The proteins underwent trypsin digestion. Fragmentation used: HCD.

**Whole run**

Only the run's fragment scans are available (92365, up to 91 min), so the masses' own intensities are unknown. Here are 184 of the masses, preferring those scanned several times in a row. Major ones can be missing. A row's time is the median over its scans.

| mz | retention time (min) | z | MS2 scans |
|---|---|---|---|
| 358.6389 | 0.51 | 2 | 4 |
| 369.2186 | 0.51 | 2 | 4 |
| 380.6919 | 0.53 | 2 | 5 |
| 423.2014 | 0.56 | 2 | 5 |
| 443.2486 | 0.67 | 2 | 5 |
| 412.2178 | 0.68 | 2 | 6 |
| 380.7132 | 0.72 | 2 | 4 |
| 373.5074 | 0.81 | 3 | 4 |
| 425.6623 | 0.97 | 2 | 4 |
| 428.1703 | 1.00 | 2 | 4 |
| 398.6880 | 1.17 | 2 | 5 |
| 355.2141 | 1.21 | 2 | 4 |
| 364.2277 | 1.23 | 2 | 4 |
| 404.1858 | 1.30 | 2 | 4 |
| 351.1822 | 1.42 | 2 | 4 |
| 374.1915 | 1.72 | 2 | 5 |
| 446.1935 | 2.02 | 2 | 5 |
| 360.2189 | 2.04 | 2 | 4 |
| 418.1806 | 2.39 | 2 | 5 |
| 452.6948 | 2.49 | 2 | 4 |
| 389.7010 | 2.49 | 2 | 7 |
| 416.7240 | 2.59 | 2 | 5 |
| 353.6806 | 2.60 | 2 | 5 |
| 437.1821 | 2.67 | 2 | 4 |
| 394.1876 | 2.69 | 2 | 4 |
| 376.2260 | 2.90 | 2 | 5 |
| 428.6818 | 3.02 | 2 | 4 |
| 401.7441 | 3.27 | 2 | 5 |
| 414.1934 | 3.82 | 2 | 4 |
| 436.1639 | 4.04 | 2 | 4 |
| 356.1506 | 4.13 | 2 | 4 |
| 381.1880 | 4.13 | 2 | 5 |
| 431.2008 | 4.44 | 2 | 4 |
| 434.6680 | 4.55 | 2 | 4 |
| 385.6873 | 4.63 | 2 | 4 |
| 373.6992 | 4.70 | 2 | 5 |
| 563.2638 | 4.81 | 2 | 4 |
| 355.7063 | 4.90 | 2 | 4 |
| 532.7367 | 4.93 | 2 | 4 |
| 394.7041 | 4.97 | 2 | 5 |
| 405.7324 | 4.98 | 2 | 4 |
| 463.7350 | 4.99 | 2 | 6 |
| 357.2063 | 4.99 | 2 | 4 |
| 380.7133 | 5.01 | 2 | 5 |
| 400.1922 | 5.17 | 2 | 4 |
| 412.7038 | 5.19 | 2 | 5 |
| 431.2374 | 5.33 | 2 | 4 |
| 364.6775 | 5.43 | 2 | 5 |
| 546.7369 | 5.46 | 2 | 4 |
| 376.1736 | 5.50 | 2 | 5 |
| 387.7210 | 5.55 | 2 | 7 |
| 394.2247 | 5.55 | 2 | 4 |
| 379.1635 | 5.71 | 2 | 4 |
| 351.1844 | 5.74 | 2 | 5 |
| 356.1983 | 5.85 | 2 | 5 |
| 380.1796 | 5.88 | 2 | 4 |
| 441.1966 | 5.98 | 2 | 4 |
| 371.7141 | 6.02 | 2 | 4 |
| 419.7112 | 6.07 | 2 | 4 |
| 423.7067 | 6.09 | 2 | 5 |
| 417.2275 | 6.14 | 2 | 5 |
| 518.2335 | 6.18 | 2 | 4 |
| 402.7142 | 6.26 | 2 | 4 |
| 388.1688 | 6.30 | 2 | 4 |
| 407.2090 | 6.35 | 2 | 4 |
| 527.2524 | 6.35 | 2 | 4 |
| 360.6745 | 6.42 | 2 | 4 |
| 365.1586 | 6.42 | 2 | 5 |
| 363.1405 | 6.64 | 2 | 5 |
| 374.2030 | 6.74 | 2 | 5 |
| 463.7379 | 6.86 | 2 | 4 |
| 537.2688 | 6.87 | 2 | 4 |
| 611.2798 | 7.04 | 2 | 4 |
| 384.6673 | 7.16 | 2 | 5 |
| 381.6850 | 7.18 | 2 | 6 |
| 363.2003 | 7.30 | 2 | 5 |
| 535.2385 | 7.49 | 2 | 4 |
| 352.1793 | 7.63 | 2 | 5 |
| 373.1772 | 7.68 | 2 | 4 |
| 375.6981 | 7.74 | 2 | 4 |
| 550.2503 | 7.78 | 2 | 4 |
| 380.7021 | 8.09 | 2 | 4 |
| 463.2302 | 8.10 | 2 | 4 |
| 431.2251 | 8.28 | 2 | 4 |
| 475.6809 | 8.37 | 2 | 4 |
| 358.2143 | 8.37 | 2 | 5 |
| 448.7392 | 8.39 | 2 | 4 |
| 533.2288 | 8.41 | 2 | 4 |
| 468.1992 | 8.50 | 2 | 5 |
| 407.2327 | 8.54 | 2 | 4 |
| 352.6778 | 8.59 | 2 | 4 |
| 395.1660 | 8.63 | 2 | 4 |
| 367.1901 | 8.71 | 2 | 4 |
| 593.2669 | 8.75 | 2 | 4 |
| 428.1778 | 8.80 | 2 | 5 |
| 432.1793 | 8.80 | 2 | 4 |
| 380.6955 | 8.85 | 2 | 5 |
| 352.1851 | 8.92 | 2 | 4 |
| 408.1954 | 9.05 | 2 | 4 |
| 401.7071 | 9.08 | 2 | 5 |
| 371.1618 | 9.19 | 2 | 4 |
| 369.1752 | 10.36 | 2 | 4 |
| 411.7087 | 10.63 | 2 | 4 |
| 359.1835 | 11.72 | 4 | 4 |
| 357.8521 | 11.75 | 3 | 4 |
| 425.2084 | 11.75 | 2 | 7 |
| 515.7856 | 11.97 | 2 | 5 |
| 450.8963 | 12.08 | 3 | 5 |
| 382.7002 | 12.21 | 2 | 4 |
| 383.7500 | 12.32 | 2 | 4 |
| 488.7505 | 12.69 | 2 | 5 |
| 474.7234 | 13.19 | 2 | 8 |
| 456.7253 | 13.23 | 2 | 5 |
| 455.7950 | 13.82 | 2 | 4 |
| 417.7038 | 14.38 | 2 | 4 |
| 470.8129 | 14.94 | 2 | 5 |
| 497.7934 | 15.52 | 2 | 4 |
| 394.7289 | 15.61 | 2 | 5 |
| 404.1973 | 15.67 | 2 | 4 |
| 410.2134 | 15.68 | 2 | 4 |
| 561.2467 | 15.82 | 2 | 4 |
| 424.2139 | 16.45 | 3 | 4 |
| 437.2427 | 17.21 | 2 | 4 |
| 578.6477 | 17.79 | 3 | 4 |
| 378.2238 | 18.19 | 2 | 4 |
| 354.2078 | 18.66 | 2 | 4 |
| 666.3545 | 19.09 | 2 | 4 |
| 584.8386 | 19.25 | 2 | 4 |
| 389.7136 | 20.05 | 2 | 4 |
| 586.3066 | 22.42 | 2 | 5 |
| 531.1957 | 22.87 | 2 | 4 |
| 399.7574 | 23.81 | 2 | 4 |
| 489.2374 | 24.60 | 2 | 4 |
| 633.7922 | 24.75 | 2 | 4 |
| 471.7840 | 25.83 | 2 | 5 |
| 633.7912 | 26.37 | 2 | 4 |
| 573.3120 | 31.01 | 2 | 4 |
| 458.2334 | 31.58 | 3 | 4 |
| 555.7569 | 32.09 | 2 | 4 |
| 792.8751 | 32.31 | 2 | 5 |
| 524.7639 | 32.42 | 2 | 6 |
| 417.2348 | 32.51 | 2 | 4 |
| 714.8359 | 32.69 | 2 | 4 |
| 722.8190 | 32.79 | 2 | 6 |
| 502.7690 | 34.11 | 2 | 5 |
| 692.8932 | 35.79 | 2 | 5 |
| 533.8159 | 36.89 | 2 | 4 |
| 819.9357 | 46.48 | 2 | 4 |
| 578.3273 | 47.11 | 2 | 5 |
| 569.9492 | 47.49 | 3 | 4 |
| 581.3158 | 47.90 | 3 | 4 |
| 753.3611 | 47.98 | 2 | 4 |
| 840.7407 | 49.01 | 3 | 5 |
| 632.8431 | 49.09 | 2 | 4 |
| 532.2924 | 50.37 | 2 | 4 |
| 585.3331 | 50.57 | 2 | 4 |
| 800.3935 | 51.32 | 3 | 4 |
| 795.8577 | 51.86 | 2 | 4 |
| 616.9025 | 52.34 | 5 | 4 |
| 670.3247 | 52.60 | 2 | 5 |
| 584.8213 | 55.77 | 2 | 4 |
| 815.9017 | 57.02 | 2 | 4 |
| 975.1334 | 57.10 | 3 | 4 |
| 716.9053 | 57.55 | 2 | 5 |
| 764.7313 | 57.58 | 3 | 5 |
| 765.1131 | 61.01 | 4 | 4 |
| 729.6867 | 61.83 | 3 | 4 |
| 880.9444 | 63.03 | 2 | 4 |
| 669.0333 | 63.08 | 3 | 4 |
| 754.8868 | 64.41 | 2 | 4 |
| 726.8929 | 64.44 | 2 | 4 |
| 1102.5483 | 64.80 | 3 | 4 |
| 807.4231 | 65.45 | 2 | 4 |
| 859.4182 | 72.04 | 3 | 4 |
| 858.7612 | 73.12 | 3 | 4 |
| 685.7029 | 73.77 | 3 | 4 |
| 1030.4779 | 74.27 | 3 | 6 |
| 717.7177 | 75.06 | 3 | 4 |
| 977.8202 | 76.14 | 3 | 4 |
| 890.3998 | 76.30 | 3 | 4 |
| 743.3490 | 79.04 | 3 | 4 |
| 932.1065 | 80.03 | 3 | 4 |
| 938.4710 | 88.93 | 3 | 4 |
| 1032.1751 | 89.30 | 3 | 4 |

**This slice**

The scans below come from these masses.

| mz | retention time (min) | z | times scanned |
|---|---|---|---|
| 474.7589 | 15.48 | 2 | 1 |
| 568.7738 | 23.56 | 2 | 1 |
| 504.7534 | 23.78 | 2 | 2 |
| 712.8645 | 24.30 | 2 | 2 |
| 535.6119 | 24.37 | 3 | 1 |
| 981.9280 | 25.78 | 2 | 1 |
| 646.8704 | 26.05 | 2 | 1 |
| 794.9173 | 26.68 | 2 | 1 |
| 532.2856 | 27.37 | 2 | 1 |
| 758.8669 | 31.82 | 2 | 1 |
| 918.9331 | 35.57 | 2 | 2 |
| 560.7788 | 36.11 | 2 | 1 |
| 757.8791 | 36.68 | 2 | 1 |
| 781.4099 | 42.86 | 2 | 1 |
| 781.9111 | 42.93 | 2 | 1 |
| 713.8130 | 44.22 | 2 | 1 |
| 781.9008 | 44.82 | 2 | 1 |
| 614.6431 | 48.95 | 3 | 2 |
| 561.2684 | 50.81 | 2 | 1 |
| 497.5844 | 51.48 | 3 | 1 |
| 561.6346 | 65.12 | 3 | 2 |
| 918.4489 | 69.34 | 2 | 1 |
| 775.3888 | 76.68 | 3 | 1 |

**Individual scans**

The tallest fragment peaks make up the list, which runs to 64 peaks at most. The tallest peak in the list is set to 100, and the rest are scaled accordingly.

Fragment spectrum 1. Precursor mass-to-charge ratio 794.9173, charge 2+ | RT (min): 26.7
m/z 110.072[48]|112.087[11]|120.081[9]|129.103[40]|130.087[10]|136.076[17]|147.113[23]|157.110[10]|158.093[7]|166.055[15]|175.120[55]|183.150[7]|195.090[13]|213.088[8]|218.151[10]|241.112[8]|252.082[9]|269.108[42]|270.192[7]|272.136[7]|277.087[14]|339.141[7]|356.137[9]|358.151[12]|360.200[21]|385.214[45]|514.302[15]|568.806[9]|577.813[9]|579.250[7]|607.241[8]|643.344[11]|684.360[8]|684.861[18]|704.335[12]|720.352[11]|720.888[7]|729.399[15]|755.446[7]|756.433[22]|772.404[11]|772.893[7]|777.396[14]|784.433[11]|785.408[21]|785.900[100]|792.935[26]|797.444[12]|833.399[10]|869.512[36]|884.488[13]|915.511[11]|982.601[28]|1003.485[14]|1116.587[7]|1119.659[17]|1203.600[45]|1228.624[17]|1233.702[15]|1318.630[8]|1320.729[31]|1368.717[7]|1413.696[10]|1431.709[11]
Match: MHSNHLLLEEPIR [99%]
Explained peaks:
* 175.120 = y1
* 514.302 = y4
* 643.344 = y5
* 756.433 = y6
* 869.512 = y7
* 982.601 = y8
* 1119.659 = y9
* 1233.702 = y10
* 1320.729 = y11
* 729.399 = y12++
* 269.108 = b2
* 356.137 = b3
* 607.241 = b5
* 833.399 = b7
* 157.110 = y1-H2O
* 158.093 = y1-NH3
* 720.888 = y12-NH3++
* 241.112 = a2
* 579.250 = a5
* 339.141 = internal HSN
* 110.072 = immonium H
* 112.087 = immonium R-NH3
Further peaks fit a co-eluting peptide: RLDSIGLENTEANR/2 at m/z 794.41, with b2 270.192, y3 360.200, y6 704.335, b7 755.446, b8 884.488, y9 1003.485, y11 1203.600, b11 1228.624, y12 1318.630, b13 1413.696, y13 1431.709

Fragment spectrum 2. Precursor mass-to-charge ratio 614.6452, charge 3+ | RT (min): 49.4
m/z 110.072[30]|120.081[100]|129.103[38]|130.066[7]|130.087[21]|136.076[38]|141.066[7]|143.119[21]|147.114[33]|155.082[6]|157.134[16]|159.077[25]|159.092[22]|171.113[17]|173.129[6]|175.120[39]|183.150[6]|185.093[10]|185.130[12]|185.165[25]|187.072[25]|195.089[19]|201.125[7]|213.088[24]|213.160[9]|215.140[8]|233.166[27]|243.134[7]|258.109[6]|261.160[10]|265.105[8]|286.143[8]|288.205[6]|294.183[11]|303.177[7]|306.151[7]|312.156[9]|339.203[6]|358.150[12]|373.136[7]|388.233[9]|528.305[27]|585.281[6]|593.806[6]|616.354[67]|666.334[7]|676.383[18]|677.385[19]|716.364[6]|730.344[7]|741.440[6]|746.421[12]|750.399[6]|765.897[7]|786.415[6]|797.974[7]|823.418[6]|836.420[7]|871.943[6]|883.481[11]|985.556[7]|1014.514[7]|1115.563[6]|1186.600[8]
Match: DAADVAIATMHSGIQVSR [99%]
Explained peaks:
* 175.120 = y1
* 746.421 = y7
* 883.481 = y8
* 1014.514 = y9
* 1115.563 = y10
* 1186.600 = y11
* 593.806 = y11++
* 187.072 = b2
* 258.109 = b3
* 373.136 = b4
* 159.077 = a2
* 110.072 = immonium H

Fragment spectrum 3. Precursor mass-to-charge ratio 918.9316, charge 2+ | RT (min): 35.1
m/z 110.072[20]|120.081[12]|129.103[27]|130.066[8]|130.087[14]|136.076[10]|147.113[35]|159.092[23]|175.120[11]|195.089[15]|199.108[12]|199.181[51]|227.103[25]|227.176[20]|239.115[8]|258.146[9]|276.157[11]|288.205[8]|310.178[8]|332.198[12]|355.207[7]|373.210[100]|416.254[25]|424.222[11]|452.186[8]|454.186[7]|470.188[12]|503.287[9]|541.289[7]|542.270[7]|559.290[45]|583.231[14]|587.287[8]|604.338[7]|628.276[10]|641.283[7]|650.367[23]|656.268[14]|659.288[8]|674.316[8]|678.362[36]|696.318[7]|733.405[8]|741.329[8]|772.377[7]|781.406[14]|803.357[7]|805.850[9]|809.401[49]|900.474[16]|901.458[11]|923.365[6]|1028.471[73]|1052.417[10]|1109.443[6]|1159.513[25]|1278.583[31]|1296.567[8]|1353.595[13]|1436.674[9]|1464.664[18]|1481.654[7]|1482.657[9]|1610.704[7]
Match: LIEGAGHMPQEDWPEK [99%]
Explained peaks:
* 147.113 = y1
* 276.157 = y2
* 373.210 = y3
* 559.290 = y4
* 674.316 = y5
* 803.357 = y6
* 1028.471 = y8
* 1159.513 = y9
* 1296.567 = y10
* 1353.595 = y11
* 1481.654 = y13
* 741.329 = y13++
* 1610.704 = y14
* 805.850 = y14++
* 227.176 = b2
* 678.362 = b7
* 809.401 = b8
* 1278.583 = b12
* 1464.664 = b13
* 129.103 = y1-H2O
* 130.087 = y1-NH3
* 258.146 = y2-H2O
* 199.181 = a2
* 650.367 = a7
* 781.406 = a8
* 1436.674 = a13
* 195.089 = internal GH
* 199.108 = internal PE-CO
* 227.103 = internal PE
* 470.188 = internal PQED
* 656.268 = internal PQEDW
* 110.072 = immonium H
* 159.092 = immonium W
* 1482.657 = y13 M+1

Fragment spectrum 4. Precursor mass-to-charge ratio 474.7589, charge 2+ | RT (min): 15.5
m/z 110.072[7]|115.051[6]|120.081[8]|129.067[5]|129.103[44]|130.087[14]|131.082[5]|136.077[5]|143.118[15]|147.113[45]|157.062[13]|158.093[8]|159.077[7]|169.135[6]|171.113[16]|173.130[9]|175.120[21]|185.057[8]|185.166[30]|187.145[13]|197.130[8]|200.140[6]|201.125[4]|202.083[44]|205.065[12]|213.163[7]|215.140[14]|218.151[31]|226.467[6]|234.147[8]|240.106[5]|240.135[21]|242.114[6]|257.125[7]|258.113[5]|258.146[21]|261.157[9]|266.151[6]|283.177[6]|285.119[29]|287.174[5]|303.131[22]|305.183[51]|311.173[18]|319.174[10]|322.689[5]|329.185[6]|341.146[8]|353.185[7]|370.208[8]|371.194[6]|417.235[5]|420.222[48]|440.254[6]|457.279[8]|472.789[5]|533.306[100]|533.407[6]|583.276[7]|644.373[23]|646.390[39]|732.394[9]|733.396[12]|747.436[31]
Match: SNTIITGSR [99%]
Explained peaks:
* 175.120 = y1
* 319.174 = y3
* 420.222 = y4
* 533.306 = y5
* 646.390 = y6
* 747.436 = y7
* 202.083 = b2
* 303.131 = b3
* 158.093 = y1-NH3
* 185.057 = b2-NH3
* 285.119 = b3-H2O
* 311.173 = internal NTI-H2O
* 329.185 = internal NTI

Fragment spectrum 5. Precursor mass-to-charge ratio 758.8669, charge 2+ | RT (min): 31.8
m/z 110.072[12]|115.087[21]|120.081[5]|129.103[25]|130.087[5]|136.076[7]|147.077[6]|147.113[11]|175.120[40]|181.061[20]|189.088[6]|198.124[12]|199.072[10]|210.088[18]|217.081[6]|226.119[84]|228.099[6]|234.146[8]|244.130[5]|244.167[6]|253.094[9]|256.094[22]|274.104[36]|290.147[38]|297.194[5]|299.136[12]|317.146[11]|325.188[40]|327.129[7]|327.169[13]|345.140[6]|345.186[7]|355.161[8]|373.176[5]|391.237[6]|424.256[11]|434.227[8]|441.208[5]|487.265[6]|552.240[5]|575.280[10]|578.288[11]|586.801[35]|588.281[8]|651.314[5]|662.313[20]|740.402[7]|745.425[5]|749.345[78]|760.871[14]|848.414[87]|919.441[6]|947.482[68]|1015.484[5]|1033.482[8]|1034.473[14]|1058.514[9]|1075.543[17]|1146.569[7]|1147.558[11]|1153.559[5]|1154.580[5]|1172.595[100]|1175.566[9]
Match: ESGAPQVVSSGLDDR [99%]
Explained peaks:
* 175.120 = y1
* 290.147 = y2
* 575.280 = y5
* 662.313 = y6
* 749.345 = y7
* 848.414 = y8
* 947.482 = y9
* 1075.543 = y10
* 1172.595 = y11
* 586.801 = y11++
* 217.081 = b2
* 274.104 = b3
* 345.140 = b4
* 1058.514 = y10-NH3
* 1154.580 = y11-H2O
* 578.288 = y11-NH3++
* 199.072 = b2-H2O
* 256.094 = b3-H2O
* 327.129 = b4-H2O
* 552.240 = b6-H2O
* 651.314 = b7-H2O
* 189.088 = a2
* 317.146 = a4
* 198.124 = internal PQ-CO
* 226.119 = internal PQ
* 325.188 = internal PQV
* 373.176 = internal SGLD
* 424.256 = internal PQVV

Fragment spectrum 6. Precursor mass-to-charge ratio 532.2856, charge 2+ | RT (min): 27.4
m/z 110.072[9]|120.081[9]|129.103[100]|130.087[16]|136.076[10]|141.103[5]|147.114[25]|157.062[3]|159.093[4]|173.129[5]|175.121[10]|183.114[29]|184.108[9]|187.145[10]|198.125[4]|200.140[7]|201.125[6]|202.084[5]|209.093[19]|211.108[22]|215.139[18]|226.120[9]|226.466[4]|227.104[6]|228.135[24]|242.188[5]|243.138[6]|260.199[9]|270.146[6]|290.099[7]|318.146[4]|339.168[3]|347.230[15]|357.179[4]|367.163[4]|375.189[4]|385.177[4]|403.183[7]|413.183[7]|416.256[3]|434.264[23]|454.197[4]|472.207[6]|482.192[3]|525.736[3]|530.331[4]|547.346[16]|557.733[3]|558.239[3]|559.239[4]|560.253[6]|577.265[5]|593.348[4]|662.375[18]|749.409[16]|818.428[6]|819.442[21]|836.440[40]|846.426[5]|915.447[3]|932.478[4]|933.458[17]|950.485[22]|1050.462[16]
Match: LNSSDISSLK [99%]
Explained peaks:
* 147.114 = y1
* 260.199 = y2
* 347.230 = y3
* 434.264 = y4
* 547.346 = y5
* 662.375 = y6
* 749.409 = y7
* 836.440 = y8
* 950.485 = y9
* 228.135 = b2
* 129.103 = y1-H2O
* 130.087 = y1-NH3
* 242.188 = y2-H2O
* 416.256 = y4-H2O
* 818.428 = y8-H2O
* 932.478 = y9-H2O
* 933.458 = y9-NH3
* 211.108 = b2-NH3
* 385.177 = b4-NH3
* 200.140 = a2
* 173.129 = internal IS-CO
* 183.114 = internal IS-H2O
* 201.125 = internal IS
* 202.084 = internal NS
* 290.099 = internal SSD
* 403.183 = internal SSDI

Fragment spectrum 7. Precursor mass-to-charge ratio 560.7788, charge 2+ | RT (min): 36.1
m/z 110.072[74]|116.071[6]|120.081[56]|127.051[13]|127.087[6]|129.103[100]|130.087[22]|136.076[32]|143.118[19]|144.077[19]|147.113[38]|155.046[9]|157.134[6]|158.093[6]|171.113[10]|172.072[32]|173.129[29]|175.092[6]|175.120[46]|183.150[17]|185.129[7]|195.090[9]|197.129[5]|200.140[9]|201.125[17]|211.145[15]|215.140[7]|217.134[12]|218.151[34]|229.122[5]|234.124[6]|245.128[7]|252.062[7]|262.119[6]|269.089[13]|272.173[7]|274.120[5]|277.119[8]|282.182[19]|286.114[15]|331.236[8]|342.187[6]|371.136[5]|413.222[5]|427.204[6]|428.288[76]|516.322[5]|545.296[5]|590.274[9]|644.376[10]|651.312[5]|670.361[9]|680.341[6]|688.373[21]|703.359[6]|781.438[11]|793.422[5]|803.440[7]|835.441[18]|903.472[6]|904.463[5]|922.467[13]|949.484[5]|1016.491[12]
Match: NGNFEMPLAK [99%]
Explained peaks:
* 147.113 = y1
* 218.151 = y2
* 331.236 = y3
* 428.288 = y4
* 688.373 = y6
* 835.441 = y7
* 949.484 = y8
* 172.072 = b2
* 286.114 = b3
* 129.103 = y1-H2O
* 130.087 = y1-NH3
* 200.140 = y2-H2O
* 201.125 = y2-NH3
* 670.361 = y6-H2O
* 155.046 = b2-NH3
* 269.089 = b3-NH3
* 144.077 = a2
* 282.182 = internal PLA
* 342.187 = internal MPL
* 413.222 = internal MPLA
* 120.081 = immonium F

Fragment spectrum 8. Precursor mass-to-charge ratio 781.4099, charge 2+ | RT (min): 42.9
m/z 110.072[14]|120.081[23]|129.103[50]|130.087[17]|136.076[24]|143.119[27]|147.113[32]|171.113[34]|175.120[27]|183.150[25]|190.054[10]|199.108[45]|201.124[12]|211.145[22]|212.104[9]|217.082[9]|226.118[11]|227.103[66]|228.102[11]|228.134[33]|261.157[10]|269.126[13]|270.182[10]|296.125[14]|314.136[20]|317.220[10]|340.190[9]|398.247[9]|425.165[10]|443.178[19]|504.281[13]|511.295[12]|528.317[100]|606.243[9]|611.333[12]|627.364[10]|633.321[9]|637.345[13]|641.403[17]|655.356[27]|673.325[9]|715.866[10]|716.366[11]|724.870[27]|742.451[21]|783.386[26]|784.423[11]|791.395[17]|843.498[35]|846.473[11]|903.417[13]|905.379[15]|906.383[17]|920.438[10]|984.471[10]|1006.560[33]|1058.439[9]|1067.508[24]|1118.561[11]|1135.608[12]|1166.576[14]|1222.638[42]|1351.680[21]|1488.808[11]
Match: IPESEYTTLPNGLK [99%]
Explained peaks:
* 147.113 = y1
* 317.220 = y3
* 528.317 = y5
* 641.403 = y6
* 742.451 = y7
* 843.498 = y8
* 1006.560 = y9
* 1135.608 = y10
* 1222.638 = y11
* 1351.680 = y12
* 724.870 = y13++
* 211.145 = b2
* 340.190 = b3
* 129.103 = y1-H2O
* 130.087 = y1-NH3
* 511.295 = y5-NH3
* 715.866 = y13-H2O++
* 903.417 = b8-H2O
* 183.150 = a2
* 269.126 = internal PNG
* 296.125 = internal PES-H2O
* 314.136 = internal PES
* 443.178 = internal PESE
* 606.243 = internal PESEY
* 136.076 = immonium Y
* 716.366 = y13-H2O++ M+1
Further peaks fit a co-eluting peptide: AVVQVFEGTSGIDNK/2 at m/z 782.40, with b2 171.113, y2 261.157, b3 270.182, y6 633.321, y8 791.395, y9 920.438, y10 1067.508, y11 1166.576

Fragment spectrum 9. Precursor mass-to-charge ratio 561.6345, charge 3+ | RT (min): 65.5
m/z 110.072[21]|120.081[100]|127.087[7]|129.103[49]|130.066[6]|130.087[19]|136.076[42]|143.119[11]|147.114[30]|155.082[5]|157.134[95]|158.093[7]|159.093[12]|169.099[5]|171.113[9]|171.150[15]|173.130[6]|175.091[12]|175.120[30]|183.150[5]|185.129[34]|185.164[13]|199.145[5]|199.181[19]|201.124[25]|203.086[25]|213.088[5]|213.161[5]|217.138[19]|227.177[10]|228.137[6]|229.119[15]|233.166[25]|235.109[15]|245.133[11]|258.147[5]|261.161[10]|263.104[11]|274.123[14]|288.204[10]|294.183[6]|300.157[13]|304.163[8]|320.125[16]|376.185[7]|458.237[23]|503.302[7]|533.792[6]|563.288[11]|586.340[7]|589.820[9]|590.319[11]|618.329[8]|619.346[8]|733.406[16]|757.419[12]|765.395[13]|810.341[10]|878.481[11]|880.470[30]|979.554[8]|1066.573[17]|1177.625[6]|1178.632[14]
Match: AIDFGLSVFFKPGER [99%]
Explained peaks:
* 175.120 = y1
* 304.163 = y2
* 458.237 = y4
* 586.340 = y5
* 733.406 = y6
* 880.470 = y7
* 1066.573 = y9
* 533.792 = y9++
* 185.129 = b2
* 300.157 = b3
* 158.093 = y1-NH3
* 157.134 = a2
* 258.147 = internal GLS
* 320.125 = internal DFG
* 376.185 = internal IDF
* 120.081 = immonium F

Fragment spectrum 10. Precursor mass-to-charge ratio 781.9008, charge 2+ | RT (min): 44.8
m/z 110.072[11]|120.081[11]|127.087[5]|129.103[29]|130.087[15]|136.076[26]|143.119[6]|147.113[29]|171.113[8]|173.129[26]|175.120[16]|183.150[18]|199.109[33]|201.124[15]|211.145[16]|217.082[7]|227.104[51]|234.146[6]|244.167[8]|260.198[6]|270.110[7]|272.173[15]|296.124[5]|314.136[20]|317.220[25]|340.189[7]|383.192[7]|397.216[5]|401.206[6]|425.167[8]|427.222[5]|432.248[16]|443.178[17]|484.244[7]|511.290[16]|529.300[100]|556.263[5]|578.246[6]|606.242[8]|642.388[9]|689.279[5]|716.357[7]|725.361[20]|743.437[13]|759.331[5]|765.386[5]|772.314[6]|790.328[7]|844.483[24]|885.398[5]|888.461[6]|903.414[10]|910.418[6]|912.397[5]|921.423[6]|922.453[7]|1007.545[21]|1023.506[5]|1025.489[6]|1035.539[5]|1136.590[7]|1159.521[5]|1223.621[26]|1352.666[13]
Relative to scan 8, the neutral mass is about 0.98 Da heavier. The peaks in common include that scan's b2, b3, y1 and y3. Shifted by that mass: scan 8's y5 to 529.300, y6 to 642.388, y7 to 743.437, y8 to 844.483, y9 to 1007.545.
Match: IPESEYTTLPN(+0.98)GLK [99%]
Explained peaks:
* 147.113 = y1
* 260.198 = y2
* 317.220 = y3
* 432.248 = y4
* 529.300 = y5
* 642.388 = y6
* 743.437 = y7
* 844.483 = y8
* 1007.545 = y9
* 1136.590 = y10
* 1223.621 = y11
* 1352.666 = y12
* 725.361 = y13++
* 211.145 = b2
* 340.189 = b3
* 427.222 = b4
* 556.263 = b5
* 921.423 = b8
* 129.103 = y1-H2O
* 130.087 = y1-NH3
* 716.357 = y13-H2O++
* 903.414 = b8-H2O
* 183.150 = a2
* 143.119 = internal GL-CO
* 171.113 = internal GL
* 199.109 = internal PE-CO
* 217.082 = internal ES
* 227.104 = internal PE
* 270.110 = internal PN(+0.98)G
* 296.124 = internal PES-H2O
* 314.136 = internal PES
* 383.192 = internal LPN(+0.98)G
* 443.178 = internal PESE
* 606.242 = internal PESEY
* 136.076 = immonium Y

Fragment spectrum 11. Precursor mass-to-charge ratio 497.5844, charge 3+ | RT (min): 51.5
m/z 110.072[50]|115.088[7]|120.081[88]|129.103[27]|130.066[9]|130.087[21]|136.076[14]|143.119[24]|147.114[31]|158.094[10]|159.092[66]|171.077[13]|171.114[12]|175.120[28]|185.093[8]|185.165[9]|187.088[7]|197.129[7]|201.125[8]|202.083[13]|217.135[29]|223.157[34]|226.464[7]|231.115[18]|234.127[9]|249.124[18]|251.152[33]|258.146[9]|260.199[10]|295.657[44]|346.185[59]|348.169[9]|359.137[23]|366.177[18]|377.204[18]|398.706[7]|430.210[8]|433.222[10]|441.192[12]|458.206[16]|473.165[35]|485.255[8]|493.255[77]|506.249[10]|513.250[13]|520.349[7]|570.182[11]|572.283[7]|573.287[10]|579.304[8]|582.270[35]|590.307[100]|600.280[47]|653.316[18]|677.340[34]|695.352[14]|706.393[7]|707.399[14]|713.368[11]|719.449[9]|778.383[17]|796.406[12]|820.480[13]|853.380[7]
Match: HIDFSLTSPFGGGR [99%]
Explained peaks:
* 175.120 = y1
* 346.185 = y4
* 493.255 = y5
* 590.307 = y6
* 295.657 = y6++
* 677.340 = y7
* 778.383 = y8
* 251.152 = b2
* 366.177 = b3
* 513.250 = b4
* 600.280 = b5
* 713.368 = b6
* 573.287 = b10++
* 158.094 = y1-NH3
* 348.169 = b3-H2O
* 582.270 = b5-H2O
* 695.352 = b6-H2O
* 796.406 = b7-H2O
* 398.706 = b7-H2O++
* 223.157 = a2
* 485.255 = a4
* 572.283 = a5
* 185.093 = internal SP
* 201.125 = internal SL
* 110.072 = immonium H
* 120.081 = immonium F

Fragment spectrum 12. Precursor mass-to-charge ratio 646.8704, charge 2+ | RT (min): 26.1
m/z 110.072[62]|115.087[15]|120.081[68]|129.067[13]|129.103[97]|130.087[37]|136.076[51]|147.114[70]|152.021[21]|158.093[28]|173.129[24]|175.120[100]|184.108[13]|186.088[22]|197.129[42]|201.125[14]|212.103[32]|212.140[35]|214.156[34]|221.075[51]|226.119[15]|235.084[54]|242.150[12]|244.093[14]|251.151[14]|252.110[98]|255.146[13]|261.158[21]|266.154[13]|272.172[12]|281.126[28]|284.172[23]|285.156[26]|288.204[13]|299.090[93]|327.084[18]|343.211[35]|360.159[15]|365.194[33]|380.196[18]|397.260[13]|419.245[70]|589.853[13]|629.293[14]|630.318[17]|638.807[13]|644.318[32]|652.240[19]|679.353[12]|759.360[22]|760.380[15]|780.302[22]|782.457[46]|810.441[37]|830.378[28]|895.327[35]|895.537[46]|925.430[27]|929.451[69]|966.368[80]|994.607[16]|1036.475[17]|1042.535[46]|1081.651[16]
Match: NPSVLGQTVLHK [99%]
Explained peaks:
* 147.114 = y1
* 284.172 = y2
* 397.260 = y3
* 782.457 = y7
* 895.537 = y8
* 994.607 = y9
* 1081.651 = y10
* 589.853 = y11++
* 212.103 = b2
* 129.103 = y1-H2O
* 130.087 = y1-NH3
* 281.126 = b3-H2O
* 380.196 = b4-H2O
* 679.353 = b7-NH3
* 184.108 = a2
* 110.072 = immonium H
Further peaks fit a co-eluting peptide: NHIVADWDAPR/2 at m/z 647.32, with y1 175.120, b2 252.110, y2 272.172, y3 343.211, b3 365.194, y5 644.318, y8 929.451, y9 1042.535

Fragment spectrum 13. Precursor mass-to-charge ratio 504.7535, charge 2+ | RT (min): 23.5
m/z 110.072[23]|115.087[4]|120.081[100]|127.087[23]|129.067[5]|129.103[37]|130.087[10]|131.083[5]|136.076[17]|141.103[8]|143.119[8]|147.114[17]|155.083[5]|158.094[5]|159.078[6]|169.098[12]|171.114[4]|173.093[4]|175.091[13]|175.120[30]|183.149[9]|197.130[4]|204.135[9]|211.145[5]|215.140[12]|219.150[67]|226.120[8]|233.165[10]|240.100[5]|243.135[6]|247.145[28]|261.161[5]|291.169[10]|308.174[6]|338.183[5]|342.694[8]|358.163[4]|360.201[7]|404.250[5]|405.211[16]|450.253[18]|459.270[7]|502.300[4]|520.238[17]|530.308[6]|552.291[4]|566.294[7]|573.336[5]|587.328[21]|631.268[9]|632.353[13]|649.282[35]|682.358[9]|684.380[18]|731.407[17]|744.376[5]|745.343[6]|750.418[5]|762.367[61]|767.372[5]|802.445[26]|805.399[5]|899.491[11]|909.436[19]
Match: VFLEDNSGK [99%]
Explained peaks:
* 147.114 = y1
* 204.135 = y2
* 291.169 = y3
* 405.211 = y4
* 520.238 = y5
* 649.282 = y6
* 762.367 = y7
* 909.436 = y8
* 247.145 = b2
* 129.103 = y1-H2O
* 130.087 = y1-NH3
* 631.268 = y6-H2O
* 745.343 = y7-NH3
* 219.150 = a2
* 215.140 = internal LE-CO
* 233.165 = internal FL-CO
* 243.135 = internal LE
* 261.161 = internal FL
* 358.163 = internal LED
* 120.081 = immonium F

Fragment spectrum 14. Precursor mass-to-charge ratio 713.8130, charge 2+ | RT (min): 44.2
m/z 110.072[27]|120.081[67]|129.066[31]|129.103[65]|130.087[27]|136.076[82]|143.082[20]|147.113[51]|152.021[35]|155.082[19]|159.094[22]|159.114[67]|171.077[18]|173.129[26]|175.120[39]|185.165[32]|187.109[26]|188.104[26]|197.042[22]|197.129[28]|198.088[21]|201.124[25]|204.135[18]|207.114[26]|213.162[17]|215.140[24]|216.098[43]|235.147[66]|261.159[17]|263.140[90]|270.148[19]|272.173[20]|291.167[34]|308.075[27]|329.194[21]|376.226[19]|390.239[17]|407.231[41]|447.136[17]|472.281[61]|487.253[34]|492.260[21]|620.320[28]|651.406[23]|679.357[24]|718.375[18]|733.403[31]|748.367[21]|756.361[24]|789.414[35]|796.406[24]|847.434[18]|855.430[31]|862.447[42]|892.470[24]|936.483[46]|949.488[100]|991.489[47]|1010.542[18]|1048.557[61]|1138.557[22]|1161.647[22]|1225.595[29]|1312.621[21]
Match: NTAEDLDEFMNK [90%]
Explained peaks:
* 147.113 = y1
* 261.159 = y2
* 216.098 = b2
* 129.103 = y1-H2O
* 130.087 = y1-NH3
* 198.088 = b2-H2O
* 188.104 = a2
* 120.081 = immonium F
Further peaks fit a co-eluting peptide: YVIVGGGVAAGYAAR/2 at m/z 712.39, with y1 175.120, b2 263.140, b3 376.226, y10 892.470, y11 949.488, y12 1048.557

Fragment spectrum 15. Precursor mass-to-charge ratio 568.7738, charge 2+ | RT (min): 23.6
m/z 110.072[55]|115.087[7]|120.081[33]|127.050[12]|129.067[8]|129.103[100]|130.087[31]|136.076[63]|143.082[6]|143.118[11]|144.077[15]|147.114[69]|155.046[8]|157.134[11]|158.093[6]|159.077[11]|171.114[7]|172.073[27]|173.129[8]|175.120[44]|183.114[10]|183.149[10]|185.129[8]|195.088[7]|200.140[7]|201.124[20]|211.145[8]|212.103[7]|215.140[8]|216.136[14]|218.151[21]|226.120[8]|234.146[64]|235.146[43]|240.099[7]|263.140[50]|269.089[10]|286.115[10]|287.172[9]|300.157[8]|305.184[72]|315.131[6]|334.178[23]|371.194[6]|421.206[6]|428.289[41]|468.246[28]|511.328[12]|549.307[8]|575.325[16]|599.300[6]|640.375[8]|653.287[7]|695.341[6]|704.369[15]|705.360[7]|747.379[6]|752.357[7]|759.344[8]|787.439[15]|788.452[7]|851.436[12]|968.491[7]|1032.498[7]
Relative to scan 7, the neutral mass is about 15.99 Da heavier. Shared peaks include that scan's b2, b3, y1, y2 and y4. Moved by the same mass: scan 7's y6 to 704.369, y7 to 851.436.
Match: NGNFEM(+15.99)PLAK [99%]
Explained peaks:
* 147.114 = y1
* 218.151 = y2
* 428.289 = y4
* 575.325 = y5
* 704.369 = y6
* 851.436 = y7
* 172.073 = b2
* 286.115 = b3
* 129.103 = y1-H2O
* 130.087 = y1-NH3
* 200.140 = y2-H2O
* 201.124 = y2-NH3
* 511.328 = y5-CH4SO
* 787.439 = y7-CH4SO
* 155.046 = b2-NH3
* 269.089 = b3-NH3
* 144.077 = a2
* 120.081 = immonium F

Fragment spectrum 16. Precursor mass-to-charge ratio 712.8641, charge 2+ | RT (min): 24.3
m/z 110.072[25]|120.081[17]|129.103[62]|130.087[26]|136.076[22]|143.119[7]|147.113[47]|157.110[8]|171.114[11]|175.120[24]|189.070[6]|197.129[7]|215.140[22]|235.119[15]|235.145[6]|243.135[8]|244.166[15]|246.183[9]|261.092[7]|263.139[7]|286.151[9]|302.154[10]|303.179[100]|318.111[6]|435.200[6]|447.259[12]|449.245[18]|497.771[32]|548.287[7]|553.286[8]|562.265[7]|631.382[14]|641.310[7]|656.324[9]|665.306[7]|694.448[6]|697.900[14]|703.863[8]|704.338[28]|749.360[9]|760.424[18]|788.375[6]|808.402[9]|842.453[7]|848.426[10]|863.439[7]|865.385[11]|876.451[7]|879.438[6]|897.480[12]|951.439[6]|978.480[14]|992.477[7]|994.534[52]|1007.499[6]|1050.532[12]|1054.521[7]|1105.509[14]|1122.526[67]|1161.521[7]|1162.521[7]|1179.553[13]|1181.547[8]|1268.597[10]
Match: LGMEPHEAISNVK [99%]
Explained peaks:
* 147.113 = y1
* 246.183 = y2
* 447.259 = y4
* 631.382 = y6
* 760.424 = y7
* 897.480 = y8
* 449.245 = y8++
* 994.534 = y9
* 497.771 = y9++
* 656.324 = y12++
* 171.114 = b2
* 302.154 = b3
* 665.306 = b6
* 865.385 = b8
* 978.480 = b9
* 1179.553 = b11
* 129.103 = y1-H2O
* 130.087 = y1-NH3
* 553.286 = y10-H2O++
* 1162.521 = b11-NH3
* 143.119 = a2
* 703.863 = prec-H2O++
* 189.070 = internal GM
* 235.119 = internal PH
* 261.092 = internal ME
* 318.111 = internal GME
* 435.200 = internal PHEA
* 548.287 = internal PHEAI
* 110.072 = immonium H

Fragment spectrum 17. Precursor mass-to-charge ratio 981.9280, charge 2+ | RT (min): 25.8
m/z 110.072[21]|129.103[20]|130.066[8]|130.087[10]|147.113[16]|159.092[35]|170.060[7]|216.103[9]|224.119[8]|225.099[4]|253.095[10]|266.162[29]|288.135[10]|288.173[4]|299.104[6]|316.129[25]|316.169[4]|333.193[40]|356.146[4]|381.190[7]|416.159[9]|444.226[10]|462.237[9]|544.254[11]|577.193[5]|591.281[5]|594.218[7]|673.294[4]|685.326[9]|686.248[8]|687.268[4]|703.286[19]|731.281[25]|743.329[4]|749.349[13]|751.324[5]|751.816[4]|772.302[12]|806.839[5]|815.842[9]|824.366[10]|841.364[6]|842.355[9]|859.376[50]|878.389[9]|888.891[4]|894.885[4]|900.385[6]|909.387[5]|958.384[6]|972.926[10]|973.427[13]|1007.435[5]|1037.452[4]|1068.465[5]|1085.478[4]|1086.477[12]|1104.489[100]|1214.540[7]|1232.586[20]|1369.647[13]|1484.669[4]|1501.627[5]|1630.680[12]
Match: WEYDHKPEEGTEEWK [99%]
Explained peaks:
* 147.113 = y1
* 333.193 = y2
* 462.237 = y3
* 591.281 = y4
* 749.349 = y6
* 878.389 = y7
* 1007.435 = y8
* 1104.489 = y9
* 1232.586 = y10
* 1369.647 = y11
* 685.326 = y11++
* 1484.669 = y12
* 824.366 = y13++
* 888.891 = y14++
* 316.129 = b2
* 594.218 = b4
* 731.281 = b5
* 859.376 = b6
* 1085.478 = b8
* 1501.627 = b12
* 751.324 = b12++
* 1630.680 = b13
* 815.842 = b13++
* 129.103 = y1-H2O
* 130.087 = y1-NH3
* 316.169 = y2-NH3
* 444.226 = y3-H2O
* 1086.477 = y9-H2O
* 841.364 = b6-H2O
* 842.355 = b6-NH3
* 806.839 = b13-H2O++
* 288.135 = a2
* 703.286 = a5
* 972.926 = prec-H2O++
* 973.427 = prec-NH3++
* 225.099 = internal DH-CO
* 253.095 = internal DH
* 266.162 = internal HK
* 356.146 = internal PEE
* 381.190 = internal DHK
* 416.159 = internal YDH
* 544.254 = internal YDHK
* 110.072 = immonium H
* 159.092 = immonium W

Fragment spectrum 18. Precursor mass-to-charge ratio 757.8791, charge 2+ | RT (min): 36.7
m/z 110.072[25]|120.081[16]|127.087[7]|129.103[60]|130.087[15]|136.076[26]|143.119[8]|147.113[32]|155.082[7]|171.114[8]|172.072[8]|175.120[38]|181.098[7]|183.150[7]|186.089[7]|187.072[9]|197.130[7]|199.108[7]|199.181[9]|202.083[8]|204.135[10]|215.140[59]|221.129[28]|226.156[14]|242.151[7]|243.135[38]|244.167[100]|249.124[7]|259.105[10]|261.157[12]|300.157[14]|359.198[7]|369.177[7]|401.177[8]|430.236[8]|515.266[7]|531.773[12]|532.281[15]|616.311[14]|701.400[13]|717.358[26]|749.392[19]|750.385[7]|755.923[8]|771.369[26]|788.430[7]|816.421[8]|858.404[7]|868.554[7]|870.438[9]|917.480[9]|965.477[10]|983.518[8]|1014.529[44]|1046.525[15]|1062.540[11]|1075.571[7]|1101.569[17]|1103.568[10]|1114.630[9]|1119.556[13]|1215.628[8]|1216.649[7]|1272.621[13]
Match: LEGNSPTVTWADPK [99%]
Explained peaks:
* 147.113 = y1
* 244.167 = y2
* 359.198 = y3
* 616.311 = y5
* 717.358 = y6
* 816.421 = y7
* 917.480 = y8
* 1014.529 = y9
* 1101.569 = y10
* 1272.621 = y12
* 243.135 = b2
* 300.157 = b3
* 129.103 = y1-H2O
* 130.087 = y1-NH3
* 226.156 = y2-H2O
* 215.140 = a2
* 171.114 = internal PT-CO
* 172.072 = internal GN
* 181.098 = internal PT-H2O
* 187.072 = internal EG
* 199.108 = internal PT
* 202.083 = internal NS
* 259.105 = internal GNS

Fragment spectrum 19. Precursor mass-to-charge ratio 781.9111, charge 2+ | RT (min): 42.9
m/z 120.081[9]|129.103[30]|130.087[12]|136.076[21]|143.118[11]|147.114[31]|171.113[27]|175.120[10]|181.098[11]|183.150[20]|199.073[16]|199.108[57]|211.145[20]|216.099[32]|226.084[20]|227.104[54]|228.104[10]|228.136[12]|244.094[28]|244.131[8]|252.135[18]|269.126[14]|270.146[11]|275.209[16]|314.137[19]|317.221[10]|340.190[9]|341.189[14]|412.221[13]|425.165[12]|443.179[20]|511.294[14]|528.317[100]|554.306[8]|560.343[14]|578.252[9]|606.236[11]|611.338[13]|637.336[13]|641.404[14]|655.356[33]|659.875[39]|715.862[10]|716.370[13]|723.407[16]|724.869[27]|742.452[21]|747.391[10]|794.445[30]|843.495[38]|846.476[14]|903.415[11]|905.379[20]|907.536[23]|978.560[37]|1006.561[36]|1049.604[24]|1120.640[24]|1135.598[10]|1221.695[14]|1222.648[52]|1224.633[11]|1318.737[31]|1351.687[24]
Match: IPESEYTTLPNGLK with an M+1 precursor [99%]
Explained peaks:
* 147.114 = y1
* 317.221 = y3
* 528.317 = y5
* 641.404 = y6
* 742.452 = y7
* 843.495 = y8
* 1006.561 = y9
* 1135.598 = y10
* 1222.648 = y11
* 1351.687 = y12
* 724.869 = y13++
* 211.145 = b2
* 340.190 = b3
* 129.103 = y1-H2O
* 130.087 = y1-NH3
* 511.294 = y5-NH3
* 715.862 = y13-H2O++
* 903.415 = b8-H2O
* 183.150 = a2
* 269.126 = internal PNG
* 314.137 = internal PES
* 443.179 = internal PESE
* 136.076 = immonium Y
* 716.370 = y13-H2O++ M+1

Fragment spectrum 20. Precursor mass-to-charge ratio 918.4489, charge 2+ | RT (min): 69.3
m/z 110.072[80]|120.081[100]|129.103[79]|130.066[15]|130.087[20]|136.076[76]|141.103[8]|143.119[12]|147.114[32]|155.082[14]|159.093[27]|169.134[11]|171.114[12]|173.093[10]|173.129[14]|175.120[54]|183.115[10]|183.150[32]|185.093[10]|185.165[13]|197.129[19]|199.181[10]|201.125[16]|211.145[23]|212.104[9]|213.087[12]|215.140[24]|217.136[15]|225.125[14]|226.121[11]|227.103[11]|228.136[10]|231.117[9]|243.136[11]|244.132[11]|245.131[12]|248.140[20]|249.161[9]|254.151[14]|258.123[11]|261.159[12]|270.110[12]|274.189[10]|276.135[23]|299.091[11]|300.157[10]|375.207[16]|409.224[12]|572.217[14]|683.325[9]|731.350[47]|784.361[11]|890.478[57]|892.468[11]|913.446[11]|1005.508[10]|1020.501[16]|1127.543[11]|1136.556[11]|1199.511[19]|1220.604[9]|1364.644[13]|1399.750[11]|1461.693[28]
Match: QFVPPMMDPVLGDYAR [99%]
Explained peaks:
* 175.120 = y1
* 409.224 = y3
* 890.478 = y8
* 1005.508 = y9
* 1136.556 = y10
* 1364.644 = y12
* 1461.693 = y13
* 731.350 = y13++
* 276.135 = b2
* 375.207 = b3
* 258.123 = b2-H2O
* 683.325 = b6-NH3
* 248.140 = a2
* 120.081 = immonium F
* 136.076 = immonium Y

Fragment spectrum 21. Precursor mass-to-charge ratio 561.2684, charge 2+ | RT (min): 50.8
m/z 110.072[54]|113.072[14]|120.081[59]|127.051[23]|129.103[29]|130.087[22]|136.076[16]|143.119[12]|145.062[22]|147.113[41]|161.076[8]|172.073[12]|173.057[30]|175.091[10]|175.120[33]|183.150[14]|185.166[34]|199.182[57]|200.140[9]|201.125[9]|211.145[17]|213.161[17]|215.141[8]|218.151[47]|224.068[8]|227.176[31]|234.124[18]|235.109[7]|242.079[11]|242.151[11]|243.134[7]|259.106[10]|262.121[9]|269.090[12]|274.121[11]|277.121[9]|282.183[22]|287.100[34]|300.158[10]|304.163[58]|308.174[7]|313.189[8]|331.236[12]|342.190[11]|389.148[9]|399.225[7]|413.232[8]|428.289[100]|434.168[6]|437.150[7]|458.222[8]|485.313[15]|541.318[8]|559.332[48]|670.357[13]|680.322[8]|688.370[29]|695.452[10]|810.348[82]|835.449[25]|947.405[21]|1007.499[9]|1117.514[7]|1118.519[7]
Compared with scan 7, this peptide measures about 0.98 Da heavier. Recurring here: that scan's y1, y2, y3, y4, y6 and y7. Shifted by that mass: that scan's b2 to 173.057, b3 to 287.100.
Match: N(+0.98)GNFEMPLAK [90%] / NGN(+0.98)FEMPLAK [5%]
The fragments leave the site open.
Explained peaks for the first candidate:
* 147.113 = y1
* 218.151 = y2
* 331.236 = y3
* 428.289 = y4
* 559.332 = y5
* 688.370 = y6
* 835.449 = y7
* 173.057 = b2
* 287.100 = b3
* 434.168 = b4
* 129.103 = y1-H2O
* 130.087 = y1-NH3
* 200.140 = y2-H2O
* 201.125 = y2-NH3
* 670.357 = y6-H2O
* 269.090 = b3-H2O
* 145.062 = a2
* 259.106 = a3
* 282.183 = internal PLA
* 120.081 = immonium F

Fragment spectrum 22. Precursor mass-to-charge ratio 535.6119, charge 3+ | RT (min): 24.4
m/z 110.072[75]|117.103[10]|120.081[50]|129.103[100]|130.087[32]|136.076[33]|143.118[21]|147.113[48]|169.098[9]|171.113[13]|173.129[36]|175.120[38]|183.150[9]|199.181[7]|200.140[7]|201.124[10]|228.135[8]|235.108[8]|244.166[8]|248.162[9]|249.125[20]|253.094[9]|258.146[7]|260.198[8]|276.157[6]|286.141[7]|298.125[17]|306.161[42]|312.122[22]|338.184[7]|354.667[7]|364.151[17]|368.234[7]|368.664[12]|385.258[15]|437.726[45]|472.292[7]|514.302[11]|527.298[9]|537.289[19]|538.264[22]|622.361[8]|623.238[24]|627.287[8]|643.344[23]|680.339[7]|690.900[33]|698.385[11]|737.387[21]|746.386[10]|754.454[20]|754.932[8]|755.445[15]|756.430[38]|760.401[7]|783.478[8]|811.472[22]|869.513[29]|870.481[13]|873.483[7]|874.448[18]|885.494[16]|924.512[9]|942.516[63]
Against scan 1, this peptide measures about 15.99 Da heavier. Recurring here: that scan's y1, y4, y5, y6 and y7. Moved by the same mass: that scan's b5 to 623.238.
Match: M(+15.99)HSNHLLLEEPIR [65%]
Explained peaks:
* 175.120 = y1
* 385.258 = y3
* 514.302 = y4
* 643.344 = y5
* 756.430 = y6
* 869.513 = y7
* 623.238 = b5
* 312.122 = b5++
* 368.664 = b6++
* 368.234 = y3-NH3
* 110.072 = immonium H

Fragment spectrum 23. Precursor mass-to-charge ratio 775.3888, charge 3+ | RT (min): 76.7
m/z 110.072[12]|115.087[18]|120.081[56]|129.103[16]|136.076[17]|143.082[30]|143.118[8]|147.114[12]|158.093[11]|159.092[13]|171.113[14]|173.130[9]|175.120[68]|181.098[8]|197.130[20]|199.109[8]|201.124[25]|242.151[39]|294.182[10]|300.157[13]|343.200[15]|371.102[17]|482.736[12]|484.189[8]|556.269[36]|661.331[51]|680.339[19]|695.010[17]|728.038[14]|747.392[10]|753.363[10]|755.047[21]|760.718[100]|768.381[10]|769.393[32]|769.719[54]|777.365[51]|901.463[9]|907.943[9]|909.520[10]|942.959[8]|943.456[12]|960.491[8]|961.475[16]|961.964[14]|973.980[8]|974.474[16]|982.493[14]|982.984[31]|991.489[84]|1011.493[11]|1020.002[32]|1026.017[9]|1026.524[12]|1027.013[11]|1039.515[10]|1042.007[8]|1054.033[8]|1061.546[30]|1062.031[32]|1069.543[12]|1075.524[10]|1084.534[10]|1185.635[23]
Match: no peptide assigned

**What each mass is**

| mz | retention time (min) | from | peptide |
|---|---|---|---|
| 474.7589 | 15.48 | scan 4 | SNTIITGSR |
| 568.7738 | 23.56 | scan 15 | NGNFEM(+15.99)PLAK |
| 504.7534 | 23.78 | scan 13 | VFLEDNSGK |
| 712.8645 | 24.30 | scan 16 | LGMEPHEAISNVK |
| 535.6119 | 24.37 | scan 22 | M(+15.99)HSNHLLLEEPIR (uncertain) |
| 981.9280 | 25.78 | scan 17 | WEYDHKPEEGTEEWK |
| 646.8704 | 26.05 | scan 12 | NPSVLGQTVLHK |
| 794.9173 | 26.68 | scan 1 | MHSNHLLLEEPIR |
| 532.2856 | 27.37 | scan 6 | LNSSDISSLK |
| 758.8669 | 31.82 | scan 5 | ESGAPQVVSSGLDDR |
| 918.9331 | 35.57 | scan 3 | LIEGAGHMPQEDWPEK |
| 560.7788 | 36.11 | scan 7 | NGNFEMPLAK |
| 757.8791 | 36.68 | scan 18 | LEGNSPTVTWADPK |
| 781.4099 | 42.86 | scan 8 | IPESEYTTLPNGLK |
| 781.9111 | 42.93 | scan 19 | IPESEYTTLPNGLK with an M+1 precursor |
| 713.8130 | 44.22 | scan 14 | NTAEDLDEFMNK |
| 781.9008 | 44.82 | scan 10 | IPESEYTTLPN(+0.98)GLK |
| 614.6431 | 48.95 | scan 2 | DAADVAIATMHSGIQVSR |
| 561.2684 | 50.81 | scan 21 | N(+0.98)GNFEMPLAK (site uncertain) |
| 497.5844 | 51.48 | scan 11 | HIDFSLTSPFGGGR |
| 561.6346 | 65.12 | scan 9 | AIDFGLSVFFKPGER |
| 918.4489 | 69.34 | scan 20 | QFVPPMMDPVLGDYAR |
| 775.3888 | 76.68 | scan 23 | unlabelled |